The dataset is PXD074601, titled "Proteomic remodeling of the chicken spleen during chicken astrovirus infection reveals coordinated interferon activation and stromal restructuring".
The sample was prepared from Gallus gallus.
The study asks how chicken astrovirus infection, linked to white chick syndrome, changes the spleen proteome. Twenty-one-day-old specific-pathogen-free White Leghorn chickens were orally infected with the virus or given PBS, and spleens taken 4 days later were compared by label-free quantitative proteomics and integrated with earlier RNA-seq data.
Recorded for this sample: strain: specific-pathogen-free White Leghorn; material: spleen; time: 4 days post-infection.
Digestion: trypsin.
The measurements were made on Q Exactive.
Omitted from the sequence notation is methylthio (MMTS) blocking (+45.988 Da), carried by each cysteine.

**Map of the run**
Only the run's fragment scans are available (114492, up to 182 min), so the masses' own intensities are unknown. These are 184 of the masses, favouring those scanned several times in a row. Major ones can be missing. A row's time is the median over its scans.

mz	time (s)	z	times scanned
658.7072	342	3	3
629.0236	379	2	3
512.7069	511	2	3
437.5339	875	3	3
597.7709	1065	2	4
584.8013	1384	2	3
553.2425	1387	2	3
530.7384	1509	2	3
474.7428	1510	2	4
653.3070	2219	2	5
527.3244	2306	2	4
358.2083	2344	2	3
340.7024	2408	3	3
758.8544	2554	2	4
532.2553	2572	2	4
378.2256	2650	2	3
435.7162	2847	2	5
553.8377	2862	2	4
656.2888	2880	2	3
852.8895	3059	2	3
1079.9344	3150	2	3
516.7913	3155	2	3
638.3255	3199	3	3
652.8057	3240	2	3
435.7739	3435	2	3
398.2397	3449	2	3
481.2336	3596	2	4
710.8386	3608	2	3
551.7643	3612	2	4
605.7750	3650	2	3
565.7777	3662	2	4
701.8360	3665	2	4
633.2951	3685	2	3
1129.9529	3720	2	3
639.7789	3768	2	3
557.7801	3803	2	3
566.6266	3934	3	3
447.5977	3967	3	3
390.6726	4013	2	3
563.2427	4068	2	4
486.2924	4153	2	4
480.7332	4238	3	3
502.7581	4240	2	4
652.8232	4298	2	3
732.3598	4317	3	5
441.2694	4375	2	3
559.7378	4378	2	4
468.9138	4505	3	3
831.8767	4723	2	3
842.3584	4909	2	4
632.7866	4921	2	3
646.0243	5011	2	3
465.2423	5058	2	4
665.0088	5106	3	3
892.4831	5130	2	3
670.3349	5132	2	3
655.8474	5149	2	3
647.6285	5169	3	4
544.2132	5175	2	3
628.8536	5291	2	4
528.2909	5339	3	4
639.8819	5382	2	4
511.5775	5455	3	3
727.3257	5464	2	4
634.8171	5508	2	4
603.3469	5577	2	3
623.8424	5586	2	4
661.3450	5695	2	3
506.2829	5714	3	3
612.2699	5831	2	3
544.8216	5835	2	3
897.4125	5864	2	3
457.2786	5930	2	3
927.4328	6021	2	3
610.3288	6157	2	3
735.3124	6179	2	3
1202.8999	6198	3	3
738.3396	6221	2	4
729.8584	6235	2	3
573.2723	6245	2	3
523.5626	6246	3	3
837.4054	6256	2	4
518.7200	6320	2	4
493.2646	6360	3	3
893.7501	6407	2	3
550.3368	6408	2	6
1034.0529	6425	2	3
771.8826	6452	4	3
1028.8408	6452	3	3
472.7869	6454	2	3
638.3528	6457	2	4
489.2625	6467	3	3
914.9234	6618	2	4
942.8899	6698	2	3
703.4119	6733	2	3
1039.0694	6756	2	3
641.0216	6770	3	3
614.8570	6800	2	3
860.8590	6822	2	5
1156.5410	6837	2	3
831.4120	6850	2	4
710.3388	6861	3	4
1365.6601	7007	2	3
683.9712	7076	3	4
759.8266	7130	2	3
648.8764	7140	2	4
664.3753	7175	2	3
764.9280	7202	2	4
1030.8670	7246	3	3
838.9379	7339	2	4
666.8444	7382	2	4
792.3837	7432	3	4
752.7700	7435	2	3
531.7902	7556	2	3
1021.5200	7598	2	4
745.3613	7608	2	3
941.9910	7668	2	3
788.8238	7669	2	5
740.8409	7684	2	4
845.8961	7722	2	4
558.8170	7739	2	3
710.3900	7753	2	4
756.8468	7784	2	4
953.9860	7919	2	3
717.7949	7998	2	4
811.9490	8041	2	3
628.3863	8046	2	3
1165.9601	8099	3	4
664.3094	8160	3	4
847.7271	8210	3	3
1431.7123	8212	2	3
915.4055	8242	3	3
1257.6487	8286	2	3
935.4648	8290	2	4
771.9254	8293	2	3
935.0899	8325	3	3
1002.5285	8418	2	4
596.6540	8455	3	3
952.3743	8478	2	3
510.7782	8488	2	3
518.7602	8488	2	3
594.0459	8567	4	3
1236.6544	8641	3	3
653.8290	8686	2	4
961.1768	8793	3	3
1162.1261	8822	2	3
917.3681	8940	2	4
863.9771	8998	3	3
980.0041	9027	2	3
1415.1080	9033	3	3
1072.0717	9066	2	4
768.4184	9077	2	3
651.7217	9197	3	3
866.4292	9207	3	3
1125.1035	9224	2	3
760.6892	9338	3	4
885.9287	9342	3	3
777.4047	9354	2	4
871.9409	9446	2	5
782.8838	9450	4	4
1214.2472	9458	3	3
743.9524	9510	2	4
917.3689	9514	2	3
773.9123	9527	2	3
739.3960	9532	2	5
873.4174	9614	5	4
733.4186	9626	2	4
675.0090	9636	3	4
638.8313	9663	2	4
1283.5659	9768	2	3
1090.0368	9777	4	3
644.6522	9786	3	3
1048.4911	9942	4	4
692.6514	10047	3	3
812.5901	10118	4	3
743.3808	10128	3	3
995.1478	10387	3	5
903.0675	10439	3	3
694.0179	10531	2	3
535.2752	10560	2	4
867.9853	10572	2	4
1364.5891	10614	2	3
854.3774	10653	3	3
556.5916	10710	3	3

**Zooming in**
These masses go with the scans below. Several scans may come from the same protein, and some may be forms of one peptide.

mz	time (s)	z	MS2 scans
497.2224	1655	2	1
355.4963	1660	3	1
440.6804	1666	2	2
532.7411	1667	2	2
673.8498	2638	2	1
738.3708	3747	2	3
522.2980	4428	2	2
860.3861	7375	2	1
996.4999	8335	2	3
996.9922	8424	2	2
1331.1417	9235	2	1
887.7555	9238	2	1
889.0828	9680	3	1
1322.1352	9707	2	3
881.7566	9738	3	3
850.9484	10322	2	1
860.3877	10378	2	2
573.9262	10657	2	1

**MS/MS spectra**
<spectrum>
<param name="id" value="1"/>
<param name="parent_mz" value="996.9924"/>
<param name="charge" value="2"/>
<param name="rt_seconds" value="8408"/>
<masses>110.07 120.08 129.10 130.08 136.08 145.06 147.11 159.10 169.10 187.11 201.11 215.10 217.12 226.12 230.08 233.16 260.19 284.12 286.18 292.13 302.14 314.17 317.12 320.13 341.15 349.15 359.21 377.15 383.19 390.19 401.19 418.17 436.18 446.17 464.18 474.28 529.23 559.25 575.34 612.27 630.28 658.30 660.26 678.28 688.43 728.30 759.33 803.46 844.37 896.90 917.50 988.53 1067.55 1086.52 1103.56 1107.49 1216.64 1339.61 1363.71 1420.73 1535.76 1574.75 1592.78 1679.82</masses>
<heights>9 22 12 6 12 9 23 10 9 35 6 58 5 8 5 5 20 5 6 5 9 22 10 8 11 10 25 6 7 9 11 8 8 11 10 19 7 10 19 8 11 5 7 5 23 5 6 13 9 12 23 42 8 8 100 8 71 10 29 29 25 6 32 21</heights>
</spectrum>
Fragment annotation: y1 at 147.11, y5 at 575.34, y6 at 688.43, y7 at 803.46, y8 at 917.50, y9 at 988.53, y10 at 1103.56, y11 at 1216.64, y12 at 1363.71, y13 at 1420.73, y14 at 1535.76, y15 at 1592.78, y16 at 1679.82, b2 at 215.10, b3 at 314.17, b7 at 630.28, y1-18 at 129.10, b4-18 at 383.19, b7-18 at 612.27, b8-18 at 759.33, a2 at 187.11, a3 at 286.18, internal SG at 145.06, internal ND at 230.08, internal DVS-18 at 284.12, internal DVS at 302.14, internal GN(deam)GF at 377.15, immonium F at 120.08
Match: VDVSGN(deam)GFIDANDLTDVLK
Est. probability: 99%

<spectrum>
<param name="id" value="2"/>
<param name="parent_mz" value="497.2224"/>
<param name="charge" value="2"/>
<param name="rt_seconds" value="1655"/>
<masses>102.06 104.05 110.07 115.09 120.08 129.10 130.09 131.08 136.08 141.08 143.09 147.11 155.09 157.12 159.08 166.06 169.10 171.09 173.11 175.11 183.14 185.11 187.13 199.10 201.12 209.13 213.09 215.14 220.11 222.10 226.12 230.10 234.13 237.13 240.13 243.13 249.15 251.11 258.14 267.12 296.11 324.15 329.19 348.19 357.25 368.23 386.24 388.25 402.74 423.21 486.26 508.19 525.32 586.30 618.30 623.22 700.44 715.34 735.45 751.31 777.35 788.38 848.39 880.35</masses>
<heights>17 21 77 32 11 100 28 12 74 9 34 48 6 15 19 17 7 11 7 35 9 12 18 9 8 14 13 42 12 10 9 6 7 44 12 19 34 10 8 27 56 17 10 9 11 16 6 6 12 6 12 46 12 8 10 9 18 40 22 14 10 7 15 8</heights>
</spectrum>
Fragment annotation: y1 at 147.11, y4 at 508.19, y5 at 623.22, y6 at 751.31, y7 at 880.35, b4 at 486.26, y1-17 at 130.09, a2 at 215.14, immonium E at 102.06
Match: LEKDPDCK
Est. probability: 99%

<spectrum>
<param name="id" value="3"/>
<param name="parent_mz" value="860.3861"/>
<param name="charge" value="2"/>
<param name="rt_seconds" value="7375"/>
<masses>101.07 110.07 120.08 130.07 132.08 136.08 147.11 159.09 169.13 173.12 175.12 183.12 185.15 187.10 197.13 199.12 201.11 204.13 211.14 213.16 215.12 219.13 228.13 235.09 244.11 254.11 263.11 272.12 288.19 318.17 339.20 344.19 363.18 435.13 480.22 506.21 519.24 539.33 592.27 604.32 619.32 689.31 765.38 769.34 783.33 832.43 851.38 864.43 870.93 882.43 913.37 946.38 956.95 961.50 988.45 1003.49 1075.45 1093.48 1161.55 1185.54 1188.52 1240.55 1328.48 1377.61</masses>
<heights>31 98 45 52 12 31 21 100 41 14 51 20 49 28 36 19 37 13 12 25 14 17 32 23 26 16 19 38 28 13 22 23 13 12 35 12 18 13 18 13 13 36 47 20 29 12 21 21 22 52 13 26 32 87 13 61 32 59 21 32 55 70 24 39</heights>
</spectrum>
Fragment annotation: y1 at 175.12, y5 at 619.32, y9 at 1093.48, y10 at 1240.55, y11 at 1377.61, y11(2+) at 689.31, b3 at 272.12, b5 at 480.22, y8-18 at 988.45, b3-18 at 254.11, parent-18(2+) at 851.38, immonium H at 110.07, immonium F at 120.08
Match: (ac)-ASAAHFSEEEMAELR
Est. probability: 90%
Apparently also in the isolation window: THSGLTDGIPLQSISAPGSGIWSDGK, charge 3, m/z 861.10; its peaks: y2 at 204.13, y5 at 592.27, b8 at 769.34, b9 at 882.43, y12 at 1161.55

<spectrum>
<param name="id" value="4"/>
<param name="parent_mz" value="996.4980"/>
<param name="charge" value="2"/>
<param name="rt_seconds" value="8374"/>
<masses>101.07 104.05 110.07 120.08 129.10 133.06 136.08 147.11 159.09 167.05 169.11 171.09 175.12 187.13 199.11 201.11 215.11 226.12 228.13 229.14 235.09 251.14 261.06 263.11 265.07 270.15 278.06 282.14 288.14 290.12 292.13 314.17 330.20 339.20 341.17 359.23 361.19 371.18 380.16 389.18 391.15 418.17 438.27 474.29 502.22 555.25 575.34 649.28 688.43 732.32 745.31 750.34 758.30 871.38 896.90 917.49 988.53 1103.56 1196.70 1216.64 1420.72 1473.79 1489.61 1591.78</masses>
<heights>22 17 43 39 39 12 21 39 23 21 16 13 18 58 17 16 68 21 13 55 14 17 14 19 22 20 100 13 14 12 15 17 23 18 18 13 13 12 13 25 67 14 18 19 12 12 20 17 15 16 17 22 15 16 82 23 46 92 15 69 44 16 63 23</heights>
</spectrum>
Against scan 1, this peptide measures about 0.99 Da lighter. The peaks in common include scan 1's y1, y5, y6, y8, y9, y10, y11 and y13. Moved by the same mass: that scan's y15 to 1591.78.
Fragment annotation: y1 at 147.11, y4 at 474.29, y5 at 575.34, y6 at 688.43, y8 at 917.49, y9 at 988.53, y10 at 1103.56, y11 at 1216.64, y13 at 1420.72, y15 at 1591.78, b3 at 314.17, y1-18 at 129.10, b6-17 at 555.25, immonium F at 120.08
Match: VDVSGNGFIDANDLTDVLK
Est. probability: 99%

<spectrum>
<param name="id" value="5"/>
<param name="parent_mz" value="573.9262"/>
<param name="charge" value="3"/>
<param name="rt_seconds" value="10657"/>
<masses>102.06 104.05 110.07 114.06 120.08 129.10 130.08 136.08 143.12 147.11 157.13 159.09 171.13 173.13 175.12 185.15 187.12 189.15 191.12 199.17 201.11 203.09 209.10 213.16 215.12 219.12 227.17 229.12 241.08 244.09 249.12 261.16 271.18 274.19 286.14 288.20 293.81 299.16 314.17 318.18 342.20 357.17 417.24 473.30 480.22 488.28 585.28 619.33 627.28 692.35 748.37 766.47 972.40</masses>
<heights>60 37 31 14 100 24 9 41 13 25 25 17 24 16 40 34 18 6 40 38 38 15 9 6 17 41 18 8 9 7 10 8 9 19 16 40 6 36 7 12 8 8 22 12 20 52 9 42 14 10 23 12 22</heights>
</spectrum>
The same neutral mass as scan 3, in a different charge state, but 55 min later. The peaks in common include scan 3's b5, y1 and y5.
Fragment annotation: y1 at 175.12, y2 at 288.20, y3 at 417.24, y4 at 488.28, y5 at 619.33, y6 at 748.37, b1 at 114.06, b5 at 480.22, b6 at 627.28, b9 at 972.40, y2-17 at 271.18, internal AEL at 314.17, immonium E at 102.06, immonium M at 104.05, immonium H at 110.07, immonium F at 120.08
Match: (ac)-ASAAHFSEEEMAELR
Est. probability: 99%

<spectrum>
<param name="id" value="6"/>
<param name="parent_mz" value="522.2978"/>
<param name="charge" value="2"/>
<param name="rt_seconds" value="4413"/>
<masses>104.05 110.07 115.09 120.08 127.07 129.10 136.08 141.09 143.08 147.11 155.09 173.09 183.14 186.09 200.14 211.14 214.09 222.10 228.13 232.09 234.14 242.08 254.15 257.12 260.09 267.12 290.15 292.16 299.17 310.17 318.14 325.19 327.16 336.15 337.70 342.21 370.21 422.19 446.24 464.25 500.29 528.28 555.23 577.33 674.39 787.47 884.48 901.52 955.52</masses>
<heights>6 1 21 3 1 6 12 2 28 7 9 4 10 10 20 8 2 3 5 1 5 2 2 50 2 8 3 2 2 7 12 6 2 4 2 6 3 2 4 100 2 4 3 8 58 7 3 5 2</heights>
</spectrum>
Fragment annotation: y1 at 147.11, y2 at 310.17, y4 at 464.25, y5 at 577.33, y6 at 674.39, y6(2+) at 337.70, y7 at 787.47, y8 at 901.52, b2 at 143.08, b3 at 257.12, b4 at 370.21, y1-18 at 129.10, y4-18 at 446.24, y8-17 at 884.48, y9-17 at 955.52, a2 at 115.09, a4 at 342.21, internal AN at 186.09, internal NL-28 at 200.14, internal LP at 211.14, internal NL at 228.13, internal ANL at 299.17, internal PGY at 318.14, internal NLP at 325.19, internal PLPGY at 528.28, immonium Y at 136.08
Match: AANLPLPGYK
Est. probability: 99%

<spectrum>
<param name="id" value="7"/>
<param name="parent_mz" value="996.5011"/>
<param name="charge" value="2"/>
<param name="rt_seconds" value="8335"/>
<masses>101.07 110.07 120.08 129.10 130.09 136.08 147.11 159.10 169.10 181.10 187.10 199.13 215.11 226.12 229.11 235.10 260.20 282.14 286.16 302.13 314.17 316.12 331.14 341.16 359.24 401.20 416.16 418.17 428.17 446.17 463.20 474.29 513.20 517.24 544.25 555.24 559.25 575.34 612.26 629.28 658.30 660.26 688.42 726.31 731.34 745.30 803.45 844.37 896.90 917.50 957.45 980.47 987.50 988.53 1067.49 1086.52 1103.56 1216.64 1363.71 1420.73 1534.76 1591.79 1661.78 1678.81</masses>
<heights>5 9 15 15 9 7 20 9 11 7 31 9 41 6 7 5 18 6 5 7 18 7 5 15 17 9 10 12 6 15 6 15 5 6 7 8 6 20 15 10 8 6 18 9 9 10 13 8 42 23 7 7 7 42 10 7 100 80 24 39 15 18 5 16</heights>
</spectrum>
Same precursor as scan 4. Shared peaks include scan 4's y5, y6, y8, y9, y10, y11, y13 and y15.
Fragment annotation: y1 at 147.11, y2 at 260.20, y4 at 474.29, y5 at 575.34, y6 at 688.42, y7 at 803.45, y8 at 917.50, y9 at 988.53, y10 at 1103.56, y11 at 1216.64, y12 at 1363.71, y13 at 1420.73, y15 at 1591.79, b2 at 215.11, b3 at 314.17, b4 at 401.20, b7 at 629.28, y1-18 at 129.10, y1-17 at 130.09, y10-17 at 1086.52, b6-17 at 555.24, b7-17 at 612.26, parent-18(2+) at 987.50, immonium F at 120.08
Match: VDVSGNGFIDANDLTDVLK
Est. probability: 99%

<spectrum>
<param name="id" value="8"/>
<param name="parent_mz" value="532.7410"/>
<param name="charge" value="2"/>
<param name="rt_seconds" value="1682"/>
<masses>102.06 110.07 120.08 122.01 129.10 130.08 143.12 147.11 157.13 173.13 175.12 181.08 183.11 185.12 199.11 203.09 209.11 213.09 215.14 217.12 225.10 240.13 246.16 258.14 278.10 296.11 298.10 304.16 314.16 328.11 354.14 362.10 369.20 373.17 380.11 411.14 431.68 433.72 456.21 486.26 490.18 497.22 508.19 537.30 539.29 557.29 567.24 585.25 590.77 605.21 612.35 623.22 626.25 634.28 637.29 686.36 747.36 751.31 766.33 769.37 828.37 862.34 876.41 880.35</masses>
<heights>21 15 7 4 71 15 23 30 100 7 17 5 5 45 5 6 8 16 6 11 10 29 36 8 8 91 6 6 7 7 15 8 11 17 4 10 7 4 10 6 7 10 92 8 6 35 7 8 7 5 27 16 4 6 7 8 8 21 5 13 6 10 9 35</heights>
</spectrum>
Against scan 2, the neutral mass is about 71.04 Da heavier. Shared peaks include that scan's y1, y4, y5, y6 and y7. Moved by the same mass: scan 2's b4 to 557.29 (b5 here).
Fragment annotation: y1 at 147.11, y2 at 296.11, y3 at 411.14, y4 at 508.19, y5 at 623.22, y6 at 751.31, y7 at 880.35, b5 at 557.29, b7 at 769.37, y1-18 at 129.10, y2-18 at 278.10, y4-18 at 490.18, y5-18 at 605.21, y7-18 at 862.34, y7-18(2+) at 431.68, b5-18 at 539.29, a2 at 157.13, internal DP at 213.09, internal EK at 258.14, internal DPD at 328.11, internal EKD at 373.17, internal KDPD at 456.21, internal LEKD at 486.26, immonium E at 102.06
Match: ALEKDPDCK
Est. probability: 99%

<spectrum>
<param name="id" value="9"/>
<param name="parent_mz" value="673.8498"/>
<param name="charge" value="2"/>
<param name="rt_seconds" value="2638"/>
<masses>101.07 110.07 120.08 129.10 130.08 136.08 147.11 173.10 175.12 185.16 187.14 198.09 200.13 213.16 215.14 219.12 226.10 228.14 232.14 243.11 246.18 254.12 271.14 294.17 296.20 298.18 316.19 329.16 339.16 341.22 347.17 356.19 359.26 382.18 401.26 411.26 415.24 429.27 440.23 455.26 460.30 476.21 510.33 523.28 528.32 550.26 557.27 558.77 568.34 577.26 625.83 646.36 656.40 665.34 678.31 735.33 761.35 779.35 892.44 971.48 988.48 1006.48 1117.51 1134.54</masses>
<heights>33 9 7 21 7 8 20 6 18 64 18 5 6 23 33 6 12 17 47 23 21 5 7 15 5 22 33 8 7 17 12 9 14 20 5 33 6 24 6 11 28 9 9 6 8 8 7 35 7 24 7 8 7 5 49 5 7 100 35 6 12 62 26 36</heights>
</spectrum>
Fragment annotation: y1 at 175.12, y2 at 232.14, y3 at 347.17, y4 at 476.21, y5 at 577.26, y6 at 678.31, y7 at 779.35, y8 at 892.44, y9 at 1006.48, y10 at 1134.54, b3 at 341.22, b4 at 455.26, y7-18 at 761.35, y9-18 at 988.48, y10-17 at 1117.51, y10-18(2+) at 558.77, parent-17(2+) at 665.34, internal QN at 243.11, internal LTT-18 at 298.18, internal LTT at 316.19, internal QNL at 356.19, immonium Q at 101.07
Match: LVQNLTTTEDGR
Est. probability: 99%

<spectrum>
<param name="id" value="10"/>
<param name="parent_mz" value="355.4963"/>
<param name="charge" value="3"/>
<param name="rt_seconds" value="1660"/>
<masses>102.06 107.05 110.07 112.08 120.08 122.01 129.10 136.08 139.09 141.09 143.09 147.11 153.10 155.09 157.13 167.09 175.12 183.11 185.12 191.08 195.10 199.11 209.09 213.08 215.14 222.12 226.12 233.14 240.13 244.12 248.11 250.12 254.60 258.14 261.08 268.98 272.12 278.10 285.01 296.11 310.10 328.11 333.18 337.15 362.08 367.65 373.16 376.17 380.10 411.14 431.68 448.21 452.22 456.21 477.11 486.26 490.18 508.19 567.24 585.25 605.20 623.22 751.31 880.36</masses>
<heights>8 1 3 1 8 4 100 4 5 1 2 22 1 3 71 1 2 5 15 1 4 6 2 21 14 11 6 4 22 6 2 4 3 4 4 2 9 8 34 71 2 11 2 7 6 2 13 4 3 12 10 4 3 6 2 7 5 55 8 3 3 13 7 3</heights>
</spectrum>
The same neutral mass as scan 8, in a different charge state and at about the same time. Recurring here: that scan's y1, y2, y3, y4, y5, y6 and y7.
Fragment annotation: y1 at 147.11, y2 at 296.11, y3 at 411.14, y4 at 508.19, y4(2+) at 254.60, y5 at 623.22, y6 at 751.31, y7 at 880.36, y1-18 at 129.10, y4-18 at 490.18, y5-18 at 605.20, y6-17(2+) at 367.65, a2 at 157.13, internal EK-18 at 240.13, internal EK at 258.14, internal DPD at 328.11, internal PDC at 362.08, internal KDPD at 456.21, internal DPDC at 477.11, internal LEKD at 486.26, immonium E at 102.06
Match: ALEKDPDCK
Est. probability: 99%

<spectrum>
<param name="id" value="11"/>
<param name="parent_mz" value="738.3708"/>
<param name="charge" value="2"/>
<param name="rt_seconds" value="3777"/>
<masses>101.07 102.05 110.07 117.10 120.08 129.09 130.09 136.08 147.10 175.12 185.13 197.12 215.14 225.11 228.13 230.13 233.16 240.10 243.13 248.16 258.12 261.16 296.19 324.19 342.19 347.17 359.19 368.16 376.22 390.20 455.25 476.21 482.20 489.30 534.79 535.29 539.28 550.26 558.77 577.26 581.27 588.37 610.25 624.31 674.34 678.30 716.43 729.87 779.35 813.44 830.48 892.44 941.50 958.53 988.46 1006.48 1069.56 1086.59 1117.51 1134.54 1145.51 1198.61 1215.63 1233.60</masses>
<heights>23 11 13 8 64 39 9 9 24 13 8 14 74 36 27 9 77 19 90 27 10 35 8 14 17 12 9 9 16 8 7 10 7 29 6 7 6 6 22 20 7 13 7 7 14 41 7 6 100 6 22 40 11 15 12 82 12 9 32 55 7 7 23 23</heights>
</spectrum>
Compared with scan 9, the neutral mass is about 129.04 Da heavier. The peaks in common include that scan's y3, y4, y5, y6, y7, y8, y9 and y10.
Fragment annotation: y1 at 175.12, y3 at 347.17, y4 at 476.21, y5 at 577.26, y6 at 678.30, y7 at 779.35, y8 at 892.44, y9 at 1006.48, y10 at 1134.54, y11 at 1233.60, y10-17 at 1117.51, y10-18(2+) at 558.77, b3-18 at 324.19, a1 at 102.05, a2 at 215.14, internal VQ at 228.13
Match: ELVQNLTTTEDGR
Est. probability: 99%
Apparently also in the isolation window: FLEQQNQVLQTK, charge 2, m/z 738.40; its peaks: y2 at 248.16, b2 at 261.16, y3 at 376.22, b3 at 390.20, y4 at 489.30, y5 at 588.37, y6 at 716.43, y7 at 830.48, y8 at 958.53, y9 at 1086.59, y10 at 1215.63

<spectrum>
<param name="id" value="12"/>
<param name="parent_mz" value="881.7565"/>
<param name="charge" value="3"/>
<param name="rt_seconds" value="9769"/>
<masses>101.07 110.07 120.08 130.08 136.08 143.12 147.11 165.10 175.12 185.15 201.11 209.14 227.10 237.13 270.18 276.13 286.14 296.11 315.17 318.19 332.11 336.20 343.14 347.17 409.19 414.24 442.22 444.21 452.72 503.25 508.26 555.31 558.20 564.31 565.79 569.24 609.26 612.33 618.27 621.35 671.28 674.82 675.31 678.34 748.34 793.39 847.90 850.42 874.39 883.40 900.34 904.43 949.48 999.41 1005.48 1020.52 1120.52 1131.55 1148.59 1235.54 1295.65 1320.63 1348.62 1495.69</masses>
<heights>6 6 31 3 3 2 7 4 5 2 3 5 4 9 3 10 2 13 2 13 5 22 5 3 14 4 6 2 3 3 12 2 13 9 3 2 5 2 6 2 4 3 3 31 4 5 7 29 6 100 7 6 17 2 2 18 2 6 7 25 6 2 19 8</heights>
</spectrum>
Fragment annotation: y1 at 147.11, y2 at 296.11, y3 at 409.19, y4 at 508.26, y5 at 621.35, y7 at 793.39, y8 at 850.42, y9 at 949.48, y10 at 1020.52, y11 at 1148.59, y12 at 1295.65, b2 at 237.13, b3 at 336.20, b6 at 678.34, b8 at 904.43, b8(2+) at 452.72, b9 at 1005.48, b9(2+) at 503.25, b10 at 1120.52, b11 at 1235.54, b11(2+) at 618.27, b12 at 1348.62, b12(2+) at 674.82, b13 at 1495.69, b13(2+) at 748.34, b15(2+) at 847.90, y1-17 at 130.08, y11-17 at 1131.55, y11-18(2+) at 565.79, b3-18 at 318.19, b8-17(2+) at 444.21, b11-18(2+) at 609.26, a2 at 209.14, a12 at 1320.63, internal PE at 227.10, internal GIV at 270.18, internal FQ at 276.13, internal DGI at 286.14, internal TDD at 332.11, internal FQA at 347.17, internal PETDD at 558.20, internal PMNPE at 569.24, immonium H at 110.07, immonium F at 120.08, b12(2+)+i at 675.31
Match: HVVPMNPETDDLFQAVGDGIVLCK
Est. probability: 99%

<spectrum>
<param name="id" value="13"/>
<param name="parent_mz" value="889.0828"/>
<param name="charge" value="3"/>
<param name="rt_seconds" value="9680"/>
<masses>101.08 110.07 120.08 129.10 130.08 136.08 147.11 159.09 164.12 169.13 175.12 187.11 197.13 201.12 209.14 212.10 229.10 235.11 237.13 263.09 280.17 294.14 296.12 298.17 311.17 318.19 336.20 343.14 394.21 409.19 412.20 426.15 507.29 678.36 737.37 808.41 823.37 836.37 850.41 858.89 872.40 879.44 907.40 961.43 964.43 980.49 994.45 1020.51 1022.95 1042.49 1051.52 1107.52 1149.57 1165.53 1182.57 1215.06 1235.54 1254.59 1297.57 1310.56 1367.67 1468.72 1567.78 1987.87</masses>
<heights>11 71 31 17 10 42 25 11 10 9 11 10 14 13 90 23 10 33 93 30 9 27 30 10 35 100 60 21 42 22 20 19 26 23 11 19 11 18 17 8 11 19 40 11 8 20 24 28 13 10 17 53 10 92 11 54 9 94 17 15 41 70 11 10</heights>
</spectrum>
Fragment annotation: y1 at 147.11, y3 at 409.19, y6 at 678.36, y8 at 850.41, y10 at 1020.51, y21(2+) at 1165.53, y22(2+) at 1215.06, b2 at 237.13, b3 at 336.20, b14(2+) at 823.37, b15(2+) at 858.89, b18 at 1987.87, b18(2+) at 994.45, b19(2+) at 1022.95, y19-18(2+) at 1042.49, b3-18 at 318.19, a2 at 209.14, internal VP-28 at 169.13, internal VP at 197.13, internal NP at 212.10, internal PMN at 343.14, immonium H at 110.07, immonium F at 120.08
Match: HVVPMNPETDDLFQAVGDGIVLCK plus a sodium ion in place of a proton (+21.982 Da), site not determined
Est. probability: 40%

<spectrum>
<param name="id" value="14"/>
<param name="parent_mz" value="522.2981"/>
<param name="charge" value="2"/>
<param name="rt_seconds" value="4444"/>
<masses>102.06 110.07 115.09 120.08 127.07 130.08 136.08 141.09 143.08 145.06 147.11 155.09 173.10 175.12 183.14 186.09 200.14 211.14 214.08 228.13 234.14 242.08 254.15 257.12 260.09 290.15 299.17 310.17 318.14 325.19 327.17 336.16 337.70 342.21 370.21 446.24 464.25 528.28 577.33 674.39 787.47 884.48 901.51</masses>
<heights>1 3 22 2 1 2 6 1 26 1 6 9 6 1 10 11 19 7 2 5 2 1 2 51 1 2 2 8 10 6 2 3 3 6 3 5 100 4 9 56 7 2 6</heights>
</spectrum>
Same precursor as scan 6. Recurring here: that scan's y1, y2, y4, y5, y6, y6(2+), y7 and y8.
Fragment annotation: y1 at 147.11, y2 at 310.17, y4 at 464.25, y5 at 577.33, y6 at 674.39, y6(2+) at 337.70, y7 at 787.47, y8 at 901.51, b2 at 143.08, b3 at 257.12, b4 at 370.21, y4-18 at 446.24, y8-17 at 884.48, a2 at 115.09, a4 at 342.21, internal AN at 186.09, internal NL-28 at 200.14, internal LP at 211.14, internal NL at 228.13, internal ANL at 299.17, internal PGY at 318.14, internal NLP at 325.19, internal PLPGY at 528.28, immonium Y at 136.08
Match: AANLPLPGYK
Est. probability: 99%

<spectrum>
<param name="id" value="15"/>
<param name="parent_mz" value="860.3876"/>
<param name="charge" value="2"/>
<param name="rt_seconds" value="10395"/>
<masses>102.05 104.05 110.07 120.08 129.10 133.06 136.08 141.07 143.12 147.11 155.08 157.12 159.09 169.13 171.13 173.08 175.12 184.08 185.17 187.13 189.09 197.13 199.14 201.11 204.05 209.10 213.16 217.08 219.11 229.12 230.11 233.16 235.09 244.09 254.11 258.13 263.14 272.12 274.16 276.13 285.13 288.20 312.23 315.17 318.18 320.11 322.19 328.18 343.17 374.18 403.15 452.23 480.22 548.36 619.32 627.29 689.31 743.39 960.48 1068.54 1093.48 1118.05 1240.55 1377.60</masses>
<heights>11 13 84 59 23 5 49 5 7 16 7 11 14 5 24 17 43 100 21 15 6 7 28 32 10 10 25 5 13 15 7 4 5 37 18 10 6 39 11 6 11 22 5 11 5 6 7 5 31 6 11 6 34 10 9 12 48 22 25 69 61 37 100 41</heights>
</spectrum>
Same precursor as scan 3, but 50 min later. Recurring here: scan 3's b3, b5, y1, y5, y9, y10, y11 and y11(2+).
Fragment annotation: y1 at 175.12, y2 at 288.20, y5 at 619.32, y9 at 1093.48, y10 at 1240.55, y11 at 1377.60, y11(2+) at 689.31, b3 at 272.12, b5 at 480.22, b6 at 627.29, b3-18 at 254.11, a5 at 452.23, internal AH at 209.10, internal SAA at 230.11, internal HF at 285.13, immonium E at 102.05, immonium M at 104.05, immonium H at 110.07, immonium F at 120.08
Match: (ac)-ASAAHFSEEEMAELR
Est. probability: 99%

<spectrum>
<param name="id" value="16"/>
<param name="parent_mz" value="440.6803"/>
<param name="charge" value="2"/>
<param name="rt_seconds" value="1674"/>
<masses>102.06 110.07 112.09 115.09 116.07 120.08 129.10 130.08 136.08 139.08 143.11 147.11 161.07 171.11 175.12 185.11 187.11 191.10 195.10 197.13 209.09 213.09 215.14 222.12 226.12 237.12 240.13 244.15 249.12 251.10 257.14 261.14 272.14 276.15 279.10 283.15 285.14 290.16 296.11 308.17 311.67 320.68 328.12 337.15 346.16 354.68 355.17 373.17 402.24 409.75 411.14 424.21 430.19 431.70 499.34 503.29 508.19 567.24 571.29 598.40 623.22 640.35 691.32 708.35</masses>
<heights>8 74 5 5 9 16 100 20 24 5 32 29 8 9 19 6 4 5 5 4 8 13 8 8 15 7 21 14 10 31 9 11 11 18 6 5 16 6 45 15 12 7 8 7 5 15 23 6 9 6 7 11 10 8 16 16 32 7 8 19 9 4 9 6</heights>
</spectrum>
Against scan 2, this peptide measures about 113.08 Da lighter. Recurring here: that scan's y1, y4 and y5. Moved by the same mass: that scan's b4 to 373.17 (b3 here).
Fragment annotation: y1 at 147.11, y2 at 296.11, y3 at 411.14, y4 at 508.19, y5 at 623.22, b3 at 373.17, y1-18 at 129.10, b2-18 at 240.13, b5-18 at 567.24, a1 at 102.06
Match: EKDPDCK
Est. probability: 98%

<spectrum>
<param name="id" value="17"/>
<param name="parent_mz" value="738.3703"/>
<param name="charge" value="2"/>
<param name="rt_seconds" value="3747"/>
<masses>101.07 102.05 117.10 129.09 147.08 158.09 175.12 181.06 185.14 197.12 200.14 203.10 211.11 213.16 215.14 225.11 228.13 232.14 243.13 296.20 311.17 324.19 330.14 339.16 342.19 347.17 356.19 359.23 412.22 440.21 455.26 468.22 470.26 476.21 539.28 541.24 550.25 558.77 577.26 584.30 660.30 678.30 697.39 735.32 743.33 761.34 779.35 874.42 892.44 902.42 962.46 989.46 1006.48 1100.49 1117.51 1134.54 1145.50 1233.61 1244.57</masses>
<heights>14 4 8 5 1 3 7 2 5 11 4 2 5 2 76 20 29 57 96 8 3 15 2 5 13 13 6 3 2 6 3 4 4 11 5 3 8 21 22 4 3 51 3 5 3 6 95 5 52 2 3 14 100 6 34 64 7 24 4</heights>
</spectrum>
Same precursor as scan 11. Shared peaks include that scan's y4, y5, y6, y7, y8, y9, y10 and y11.
Fragment annotation: y1 at 175.12, y2 at 232.14, y3 at 347.17, y4 at 476.21, y5 at 577.26, y6 at 678.30, y7 at 779.35, y8 at 892.44, y9 at 1006.48, y10 at 1134.54, y11 at 1233.61, b4 at 470.26, b5 at 584.30, b6 at 697.39, y1-17 at 158.09, y3-17 at 330.14, y6-18 at 660.30, y7-18 at 761.34, y8-18 at 874.42, y9-17 at 989.46, y10-17 at 1117.51, y10-18(2+) at 558.77, b3-18 at 324.19, a1 at 102.05, a2 at 215.14, internal VQ-28 at 200.14, internal TT at 203.10, internal LV at 213.16, internal VQ at 228.13, internal QNL at 356.19, internal LVQN at 455.26, immonium Q at 101.07
Match: ELVQNLTTTEDGR
Est. probability: 99%

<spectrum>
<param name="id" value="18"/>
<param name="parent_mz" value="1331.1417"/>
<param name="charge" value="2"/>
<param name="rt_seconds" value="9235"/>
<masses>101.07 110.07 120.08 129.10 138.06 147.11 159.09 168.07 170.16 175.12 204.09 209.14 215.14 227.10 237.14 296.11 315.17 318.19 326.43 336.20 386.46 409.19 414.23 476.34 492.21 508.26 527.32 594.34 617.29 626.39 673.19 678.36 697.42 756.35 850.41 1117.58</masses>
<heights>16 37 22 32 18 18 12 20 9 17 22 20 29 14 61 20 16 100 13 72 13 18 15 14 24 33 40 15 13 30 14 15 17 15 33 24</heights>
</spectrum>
Fragment annotation: y1 at 147.11, y2 at 296.11, y3 at 409.19, y4 at 508.26, y6 at 678.36, y8 at 850.41, b2 at 237.14, b3 at 336.20, b13(2+) at 756.35, y1-18 at 129.10, b3-18 at 318.19, a2 at 209.14, internal PE at 227.10, immonium Q at 101.07, immonium H at 110.07, immonium F at 120.08
Match: HVVPM(ox)NPETDDLFQAVGDGIVLCK isolated at M+2
Est. probability: 50%
Competing matches: HVVPMNP(ox)ETDDLFQAVGDGIVLCK isolated at M+2, 20%; HVVP(ox)MNPETDDLFQAVGDGIVLCK isolated at M+2, 20%

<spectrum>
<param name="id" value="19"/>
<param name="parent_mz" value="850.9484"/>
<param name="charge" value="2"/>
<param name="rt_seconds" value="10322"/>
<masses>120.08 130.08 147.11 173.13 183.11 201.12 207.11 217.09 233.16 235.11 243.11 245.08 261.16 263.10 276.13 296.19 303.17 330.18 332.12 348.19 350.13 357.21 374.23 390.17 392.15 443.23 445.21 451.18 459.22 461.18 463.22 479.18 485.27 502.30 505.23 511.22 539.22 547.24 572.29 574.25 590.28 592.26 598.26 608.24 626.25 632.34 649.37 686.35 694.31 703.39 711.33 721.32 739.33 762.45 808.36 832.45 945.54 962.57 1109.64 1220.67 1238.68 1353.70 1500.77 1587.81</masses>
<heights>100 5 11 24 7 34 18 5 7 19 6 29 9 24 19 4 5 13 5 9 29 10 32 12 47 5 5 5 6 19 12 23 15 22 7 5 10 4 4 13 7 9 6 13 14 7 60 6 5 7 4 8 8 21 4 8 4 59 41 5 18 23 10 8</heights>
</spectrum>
Fragment annotation: y1 at 147.11, y4 at 502.30, y5 at 649.37, y6 at 762.45, y8 at 962.57, y9 at 1109.64, y10 at 1238.68, y11 at 1353.70, y12 at 1500.77, y13 at 1587.81, b2 at 201.12, b3 at 348.19, b4 at 463.22, b5 at 592.26, b6 at 739.33, y3-17 at 357.21, y4-17 at 485.27, y5-17 at 632.34, y7-17 at 832.45, y8-17 at 945.54, y10-18 at 1220.67, b2-18 at 183.11, b3-18 at 330.18, b4-18 at 445.21, b5-18 at 574.25, b6-18 at 721.32, a2 at 173.13, a6 at 711.33, internal SF-28 at 207.11, internal SF at 235.11, internal DE at 245.08, internal FD at 263.10, internal FQ at 276.13, internal SFD-18 at 332.12, internal SFD at 350.13, internal FDE at 392.15, internal SFDE at 479.18, internal DEFI at 505.23, internal FDEF at 539.22, immonium F at 120.08
Match: ISFDEFISIFQNLK
Est. probability: 99%

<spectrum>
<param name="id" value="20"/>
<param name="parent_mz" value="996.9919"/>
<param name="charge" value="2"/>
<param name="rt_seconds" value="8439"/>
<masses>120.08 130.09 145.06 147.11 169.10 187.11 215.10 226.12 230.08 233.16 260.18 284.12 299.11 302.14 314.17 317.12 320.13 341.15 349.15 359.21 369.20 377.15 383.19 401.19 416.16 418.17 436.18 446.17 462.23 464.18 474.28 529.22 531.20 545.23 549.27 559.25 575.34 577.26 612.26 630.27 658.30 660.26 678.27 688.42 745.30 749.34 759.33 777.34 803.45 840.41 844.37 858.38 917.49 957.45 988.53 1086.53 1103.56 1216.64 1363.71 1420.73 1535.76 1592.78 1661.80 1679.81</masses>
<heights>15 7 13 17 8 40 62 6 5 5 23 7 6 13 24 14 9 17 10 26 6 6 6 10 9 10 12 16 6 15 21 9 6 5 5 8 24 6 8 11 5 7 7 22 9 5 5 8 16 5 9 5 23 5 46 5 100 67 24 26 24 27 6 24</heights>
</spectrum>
The same precursor as scan 1. Recurring here: that scan's y9, y10, y11, y12, y13, y14, y15 and y16.
Fragment annotation: y1 at 147.11, y5 at 575.34, y6 at 688.42, y7 at 803.45, y8 at 917.49, y9 at 988.53, y10 at 1103.56, y11 at 1216.64, y12 at 1363.71, y13 at 1420.73, y14 at 1535.76, y15 at 1592.78, y16 at 1679.81, y16(2+) at 840.41, b2 at 215.10, b3 at 314.17, b7 at 630.27, b8 at 777.34, y1-17 at 130.09, y10-17 at 1086.53, y16-18 at 1661.80, b4-18 at 383.19, b7-18 at 612.26, b8-18 at 759.33, a2 at 187.11, a8 at 749.34, internal SG at 145.06, internal ND at 230.08, internal DVS-18 at 284.12, internal DVS at 302.14, internal N(deam)GF at 320.13, immonium F at 120.08
Match: VDVSGN(deam)GFIDANDLTDVLK
Est. probability: 99%

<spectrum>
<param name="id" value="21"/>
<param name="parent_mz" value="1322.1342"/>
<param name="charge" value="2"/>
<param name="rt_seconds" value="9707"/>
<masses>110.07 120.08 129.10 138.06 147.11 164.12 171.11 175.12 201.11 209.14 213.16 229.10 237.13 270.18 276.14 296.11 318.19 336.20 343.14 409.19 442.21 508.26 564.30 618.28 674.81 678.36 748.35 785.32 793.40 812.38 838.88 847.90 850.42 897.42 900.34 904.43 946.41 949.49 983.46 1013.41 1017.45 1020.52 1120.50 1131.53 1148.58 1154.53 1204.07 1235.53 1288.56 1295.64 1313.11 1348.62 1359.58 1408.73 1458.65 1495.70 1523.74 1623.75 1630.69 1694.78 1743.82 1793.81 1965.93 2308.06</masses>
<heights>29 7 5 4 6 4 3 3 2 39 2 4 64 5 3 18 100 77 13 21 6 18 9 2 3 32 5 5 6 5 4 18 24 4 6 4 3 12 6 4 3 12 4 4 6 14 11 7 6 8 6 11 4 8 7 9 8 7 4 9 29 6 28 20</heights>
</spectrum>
The same neutral mass as scan 12, in a different charge state. Recurring here: that scan's y3, y4, y7, y8, y9, y10, y11 and y12.
Fragment annotation: y1 at 147.11, y2 at 296.11, y3 at 409.19, y4 at 508.26, y7 at 793.40, y8 at 850.42, y9 at 949.49, y10 at 1020.52, y11 at 1148.58, y12 at 1295.64, y13 at 1408.73, y14 at 1523.74, y21 at 2308.06, y21(2+) at 1154.53, y22(2+) at 1204.07, b2 at 237.13, b3 at 336.20, b5 at 564.30, b8 at 904.43, b10 at 1120.50, b11 at 1235.53, b12 at 1348.62, b12(2+) at 674.81, b13 at 1495.70, b13(2+) at 748.35, b14 at 1623.75, b14(2+) at 812.38, b15 at 1694.78, b15(2+) at 847.90, b16(2+) at 897.42, b18 at 1965.93, b18(2+) at 983.46, y1-18 at 129.10, b3-18 at 318.19, b15-18(2+) at 838.88, a2 at 209.14, parent-18(2+) at 1313.11, internal AV at 171.11, internal PM-28 at 201.11, internal IV at 213.16, internal PM at 229.10, internal GIV at 270.18, internal FQ at 276.14, internal PMN at 343.14, internal VPMN at 442.21, immonium H at 110.07, immonium F at 120.08
Match: HVVPMNPETDDLFQAVGDGIVLCK
Est. probability: 99%

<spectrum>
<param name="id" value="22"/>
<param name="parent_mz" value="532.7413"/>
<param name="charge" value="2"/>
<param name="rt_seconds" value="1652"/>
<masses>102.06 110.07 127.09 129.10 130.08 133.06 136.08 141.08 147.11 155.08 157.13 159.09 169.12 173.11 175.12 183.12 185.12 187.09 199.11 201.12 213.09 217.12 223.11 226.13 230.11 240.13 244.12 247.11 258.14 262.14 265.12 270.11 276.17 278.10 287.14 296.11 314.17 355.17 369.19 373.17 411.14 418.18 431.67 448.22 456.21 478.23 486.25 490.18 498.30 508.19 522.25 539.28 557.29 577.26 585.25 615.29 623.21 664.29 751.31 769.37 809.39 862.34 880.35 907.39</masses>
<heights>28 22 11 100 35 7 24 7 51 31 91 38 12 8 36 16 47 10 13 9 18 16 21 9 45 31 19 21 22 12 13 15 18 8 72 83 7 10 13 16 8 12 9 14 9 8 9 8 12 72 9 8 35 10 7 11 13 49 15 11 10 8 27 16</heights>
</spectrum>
Same precursor as scan 8. Recurring here: that scan's b5, b7, y2, y3, y4, y5, y6 and y7.
Fragment annotation: y2 at 296.11, y3 at 411.14, y4 at 508.19, y5 at 623.21, y6 at 751.31, y7 at 880.35, b5 at 557.29, b7 at 769.37, y4-18 at 490.18, y7-18 at 862.34, y7-18(2+) at 431.67, b5-18 at 539.28, a2 at 157.13, internal EKD at 373.17, internal KDPD at 456.21, internal LEKD at 486.25, immonium E at 102.06
Match: ALEKDPDCK
Est. probability: 99%

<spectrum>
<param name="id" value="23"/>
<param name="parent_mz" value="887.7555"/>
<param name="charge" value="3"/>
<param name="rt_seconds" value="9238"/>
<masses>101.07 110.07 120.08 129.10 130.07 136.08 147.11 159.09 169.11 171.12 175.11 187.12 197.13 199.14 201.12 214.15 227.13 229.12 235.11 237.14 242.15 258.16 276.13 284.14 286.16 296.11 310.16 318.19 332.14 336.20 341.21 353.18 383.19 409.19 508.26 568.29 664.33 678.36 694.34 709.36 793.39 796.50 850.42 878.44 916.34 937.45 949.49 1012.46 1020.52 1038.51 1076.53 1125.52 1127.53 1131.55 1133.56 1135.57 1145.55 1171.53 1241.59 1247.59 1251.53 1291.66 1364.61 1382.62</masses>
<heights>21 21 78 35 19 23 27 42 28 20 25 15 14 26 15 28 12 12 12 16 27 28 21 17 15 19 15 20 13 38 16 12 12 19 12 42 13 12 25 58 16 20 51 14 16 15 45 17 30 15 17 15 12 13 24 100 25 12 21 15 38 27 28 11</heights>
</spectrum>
Fragment annotation: y1 at 147.11, y2 at 296.11, y3 at 409.19, y4 at 508.26, y6 at 678.36, y7 at 793.39, y8 at 850.42, y9 at 949.49, y10 at 1020.52, b2 at 237.14, b3 at 336.20, b6 at 694.34, b11 at 1251.53, b12 at 1364.61, y11-17 at 1131.55, b3-18 at 318.19, immonium Q at 101.07, immonium H at 110.07, immonium F at 120.08
Match: HVVPM(ox)NPETDDLFQAVGDGIVLCK isolated at M+2
Est. probability: 65%
Competing matches: HVVP(ox)MNPETDDLFQAVGDGIVLCK isolated at M+2, 25%; HVVPM(ox)NPETDDLFQ(deam)AVGDGIVLCK isolated at M+1, 5%

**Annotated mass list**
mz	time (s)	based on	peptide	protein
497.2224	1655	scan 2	LEKDPDCK	LCP1
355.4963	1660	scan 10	ALEKDPDCK	LCP1
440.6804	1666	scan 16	EKDPDCK	LCP1
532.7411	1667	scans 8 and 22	ALEKDPDCK	LCP1
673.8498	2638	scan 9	LVQNLTTTEDGR	LCP1
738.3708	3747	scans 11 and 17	ELVQNLTTTEDGR	LCP1
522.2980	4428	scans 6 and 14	AANLPLPGYK	LCP1
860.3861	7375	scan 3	(ac)-ASAAHFSEEEMAELR	LCP1
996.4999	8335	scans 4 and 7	VDVSGNGFIDANDLTDVLK	LCP1
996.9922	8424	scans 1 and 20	VDVSGN(deam)GFIDANDLTDVLK	LCP1
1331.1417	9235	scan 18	HVVPM(ox)NPETDDLFQAVGDGIVLCK isolated at M+2 (site uncertain)	LCP1
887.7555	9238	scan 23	HVVPM(ox)NPETDDLFQAVGDGIVLCK isolated at M+2 (modification uncertain)	LCP1
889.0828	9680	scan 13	HVVPMNPETDDLFQAVGDGIVLCK, carrying a sodium ion in place of a proton (+21.982 Da) at an undetermined site (only a guess)	LCP1, if the peptide is right
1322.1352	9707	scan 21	HVVPMNPETDDLFQAVGDGIVLCK	LCP1
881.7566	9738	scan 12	HVVPMNPETDDLFQAVGDGIVLCK	LCP1
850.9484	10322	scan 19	ISFDEFISIFQNLK	LCP1
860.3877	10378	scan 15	(ac)-ASAAHFSEEEMAELR	LCP1
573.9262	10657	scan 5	(ac)-ASAAHFSEEEMAELR	LCP1

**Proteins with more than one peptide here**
- Scans 1, 2, 3, 4, 5, 6, 7, 8, 9, 10, 11, 12, 14, 15, 16, 17, 18, 19, 20, 21, 22 and 23: 10 peptides of Lymphocyte cytosolic protein 1 (LCP1, A0A8V0XLM7). These scans cover residues 41-55, 61-89, 92-118 and 169-201 of its 663 residues. Scan 13 may belong here too.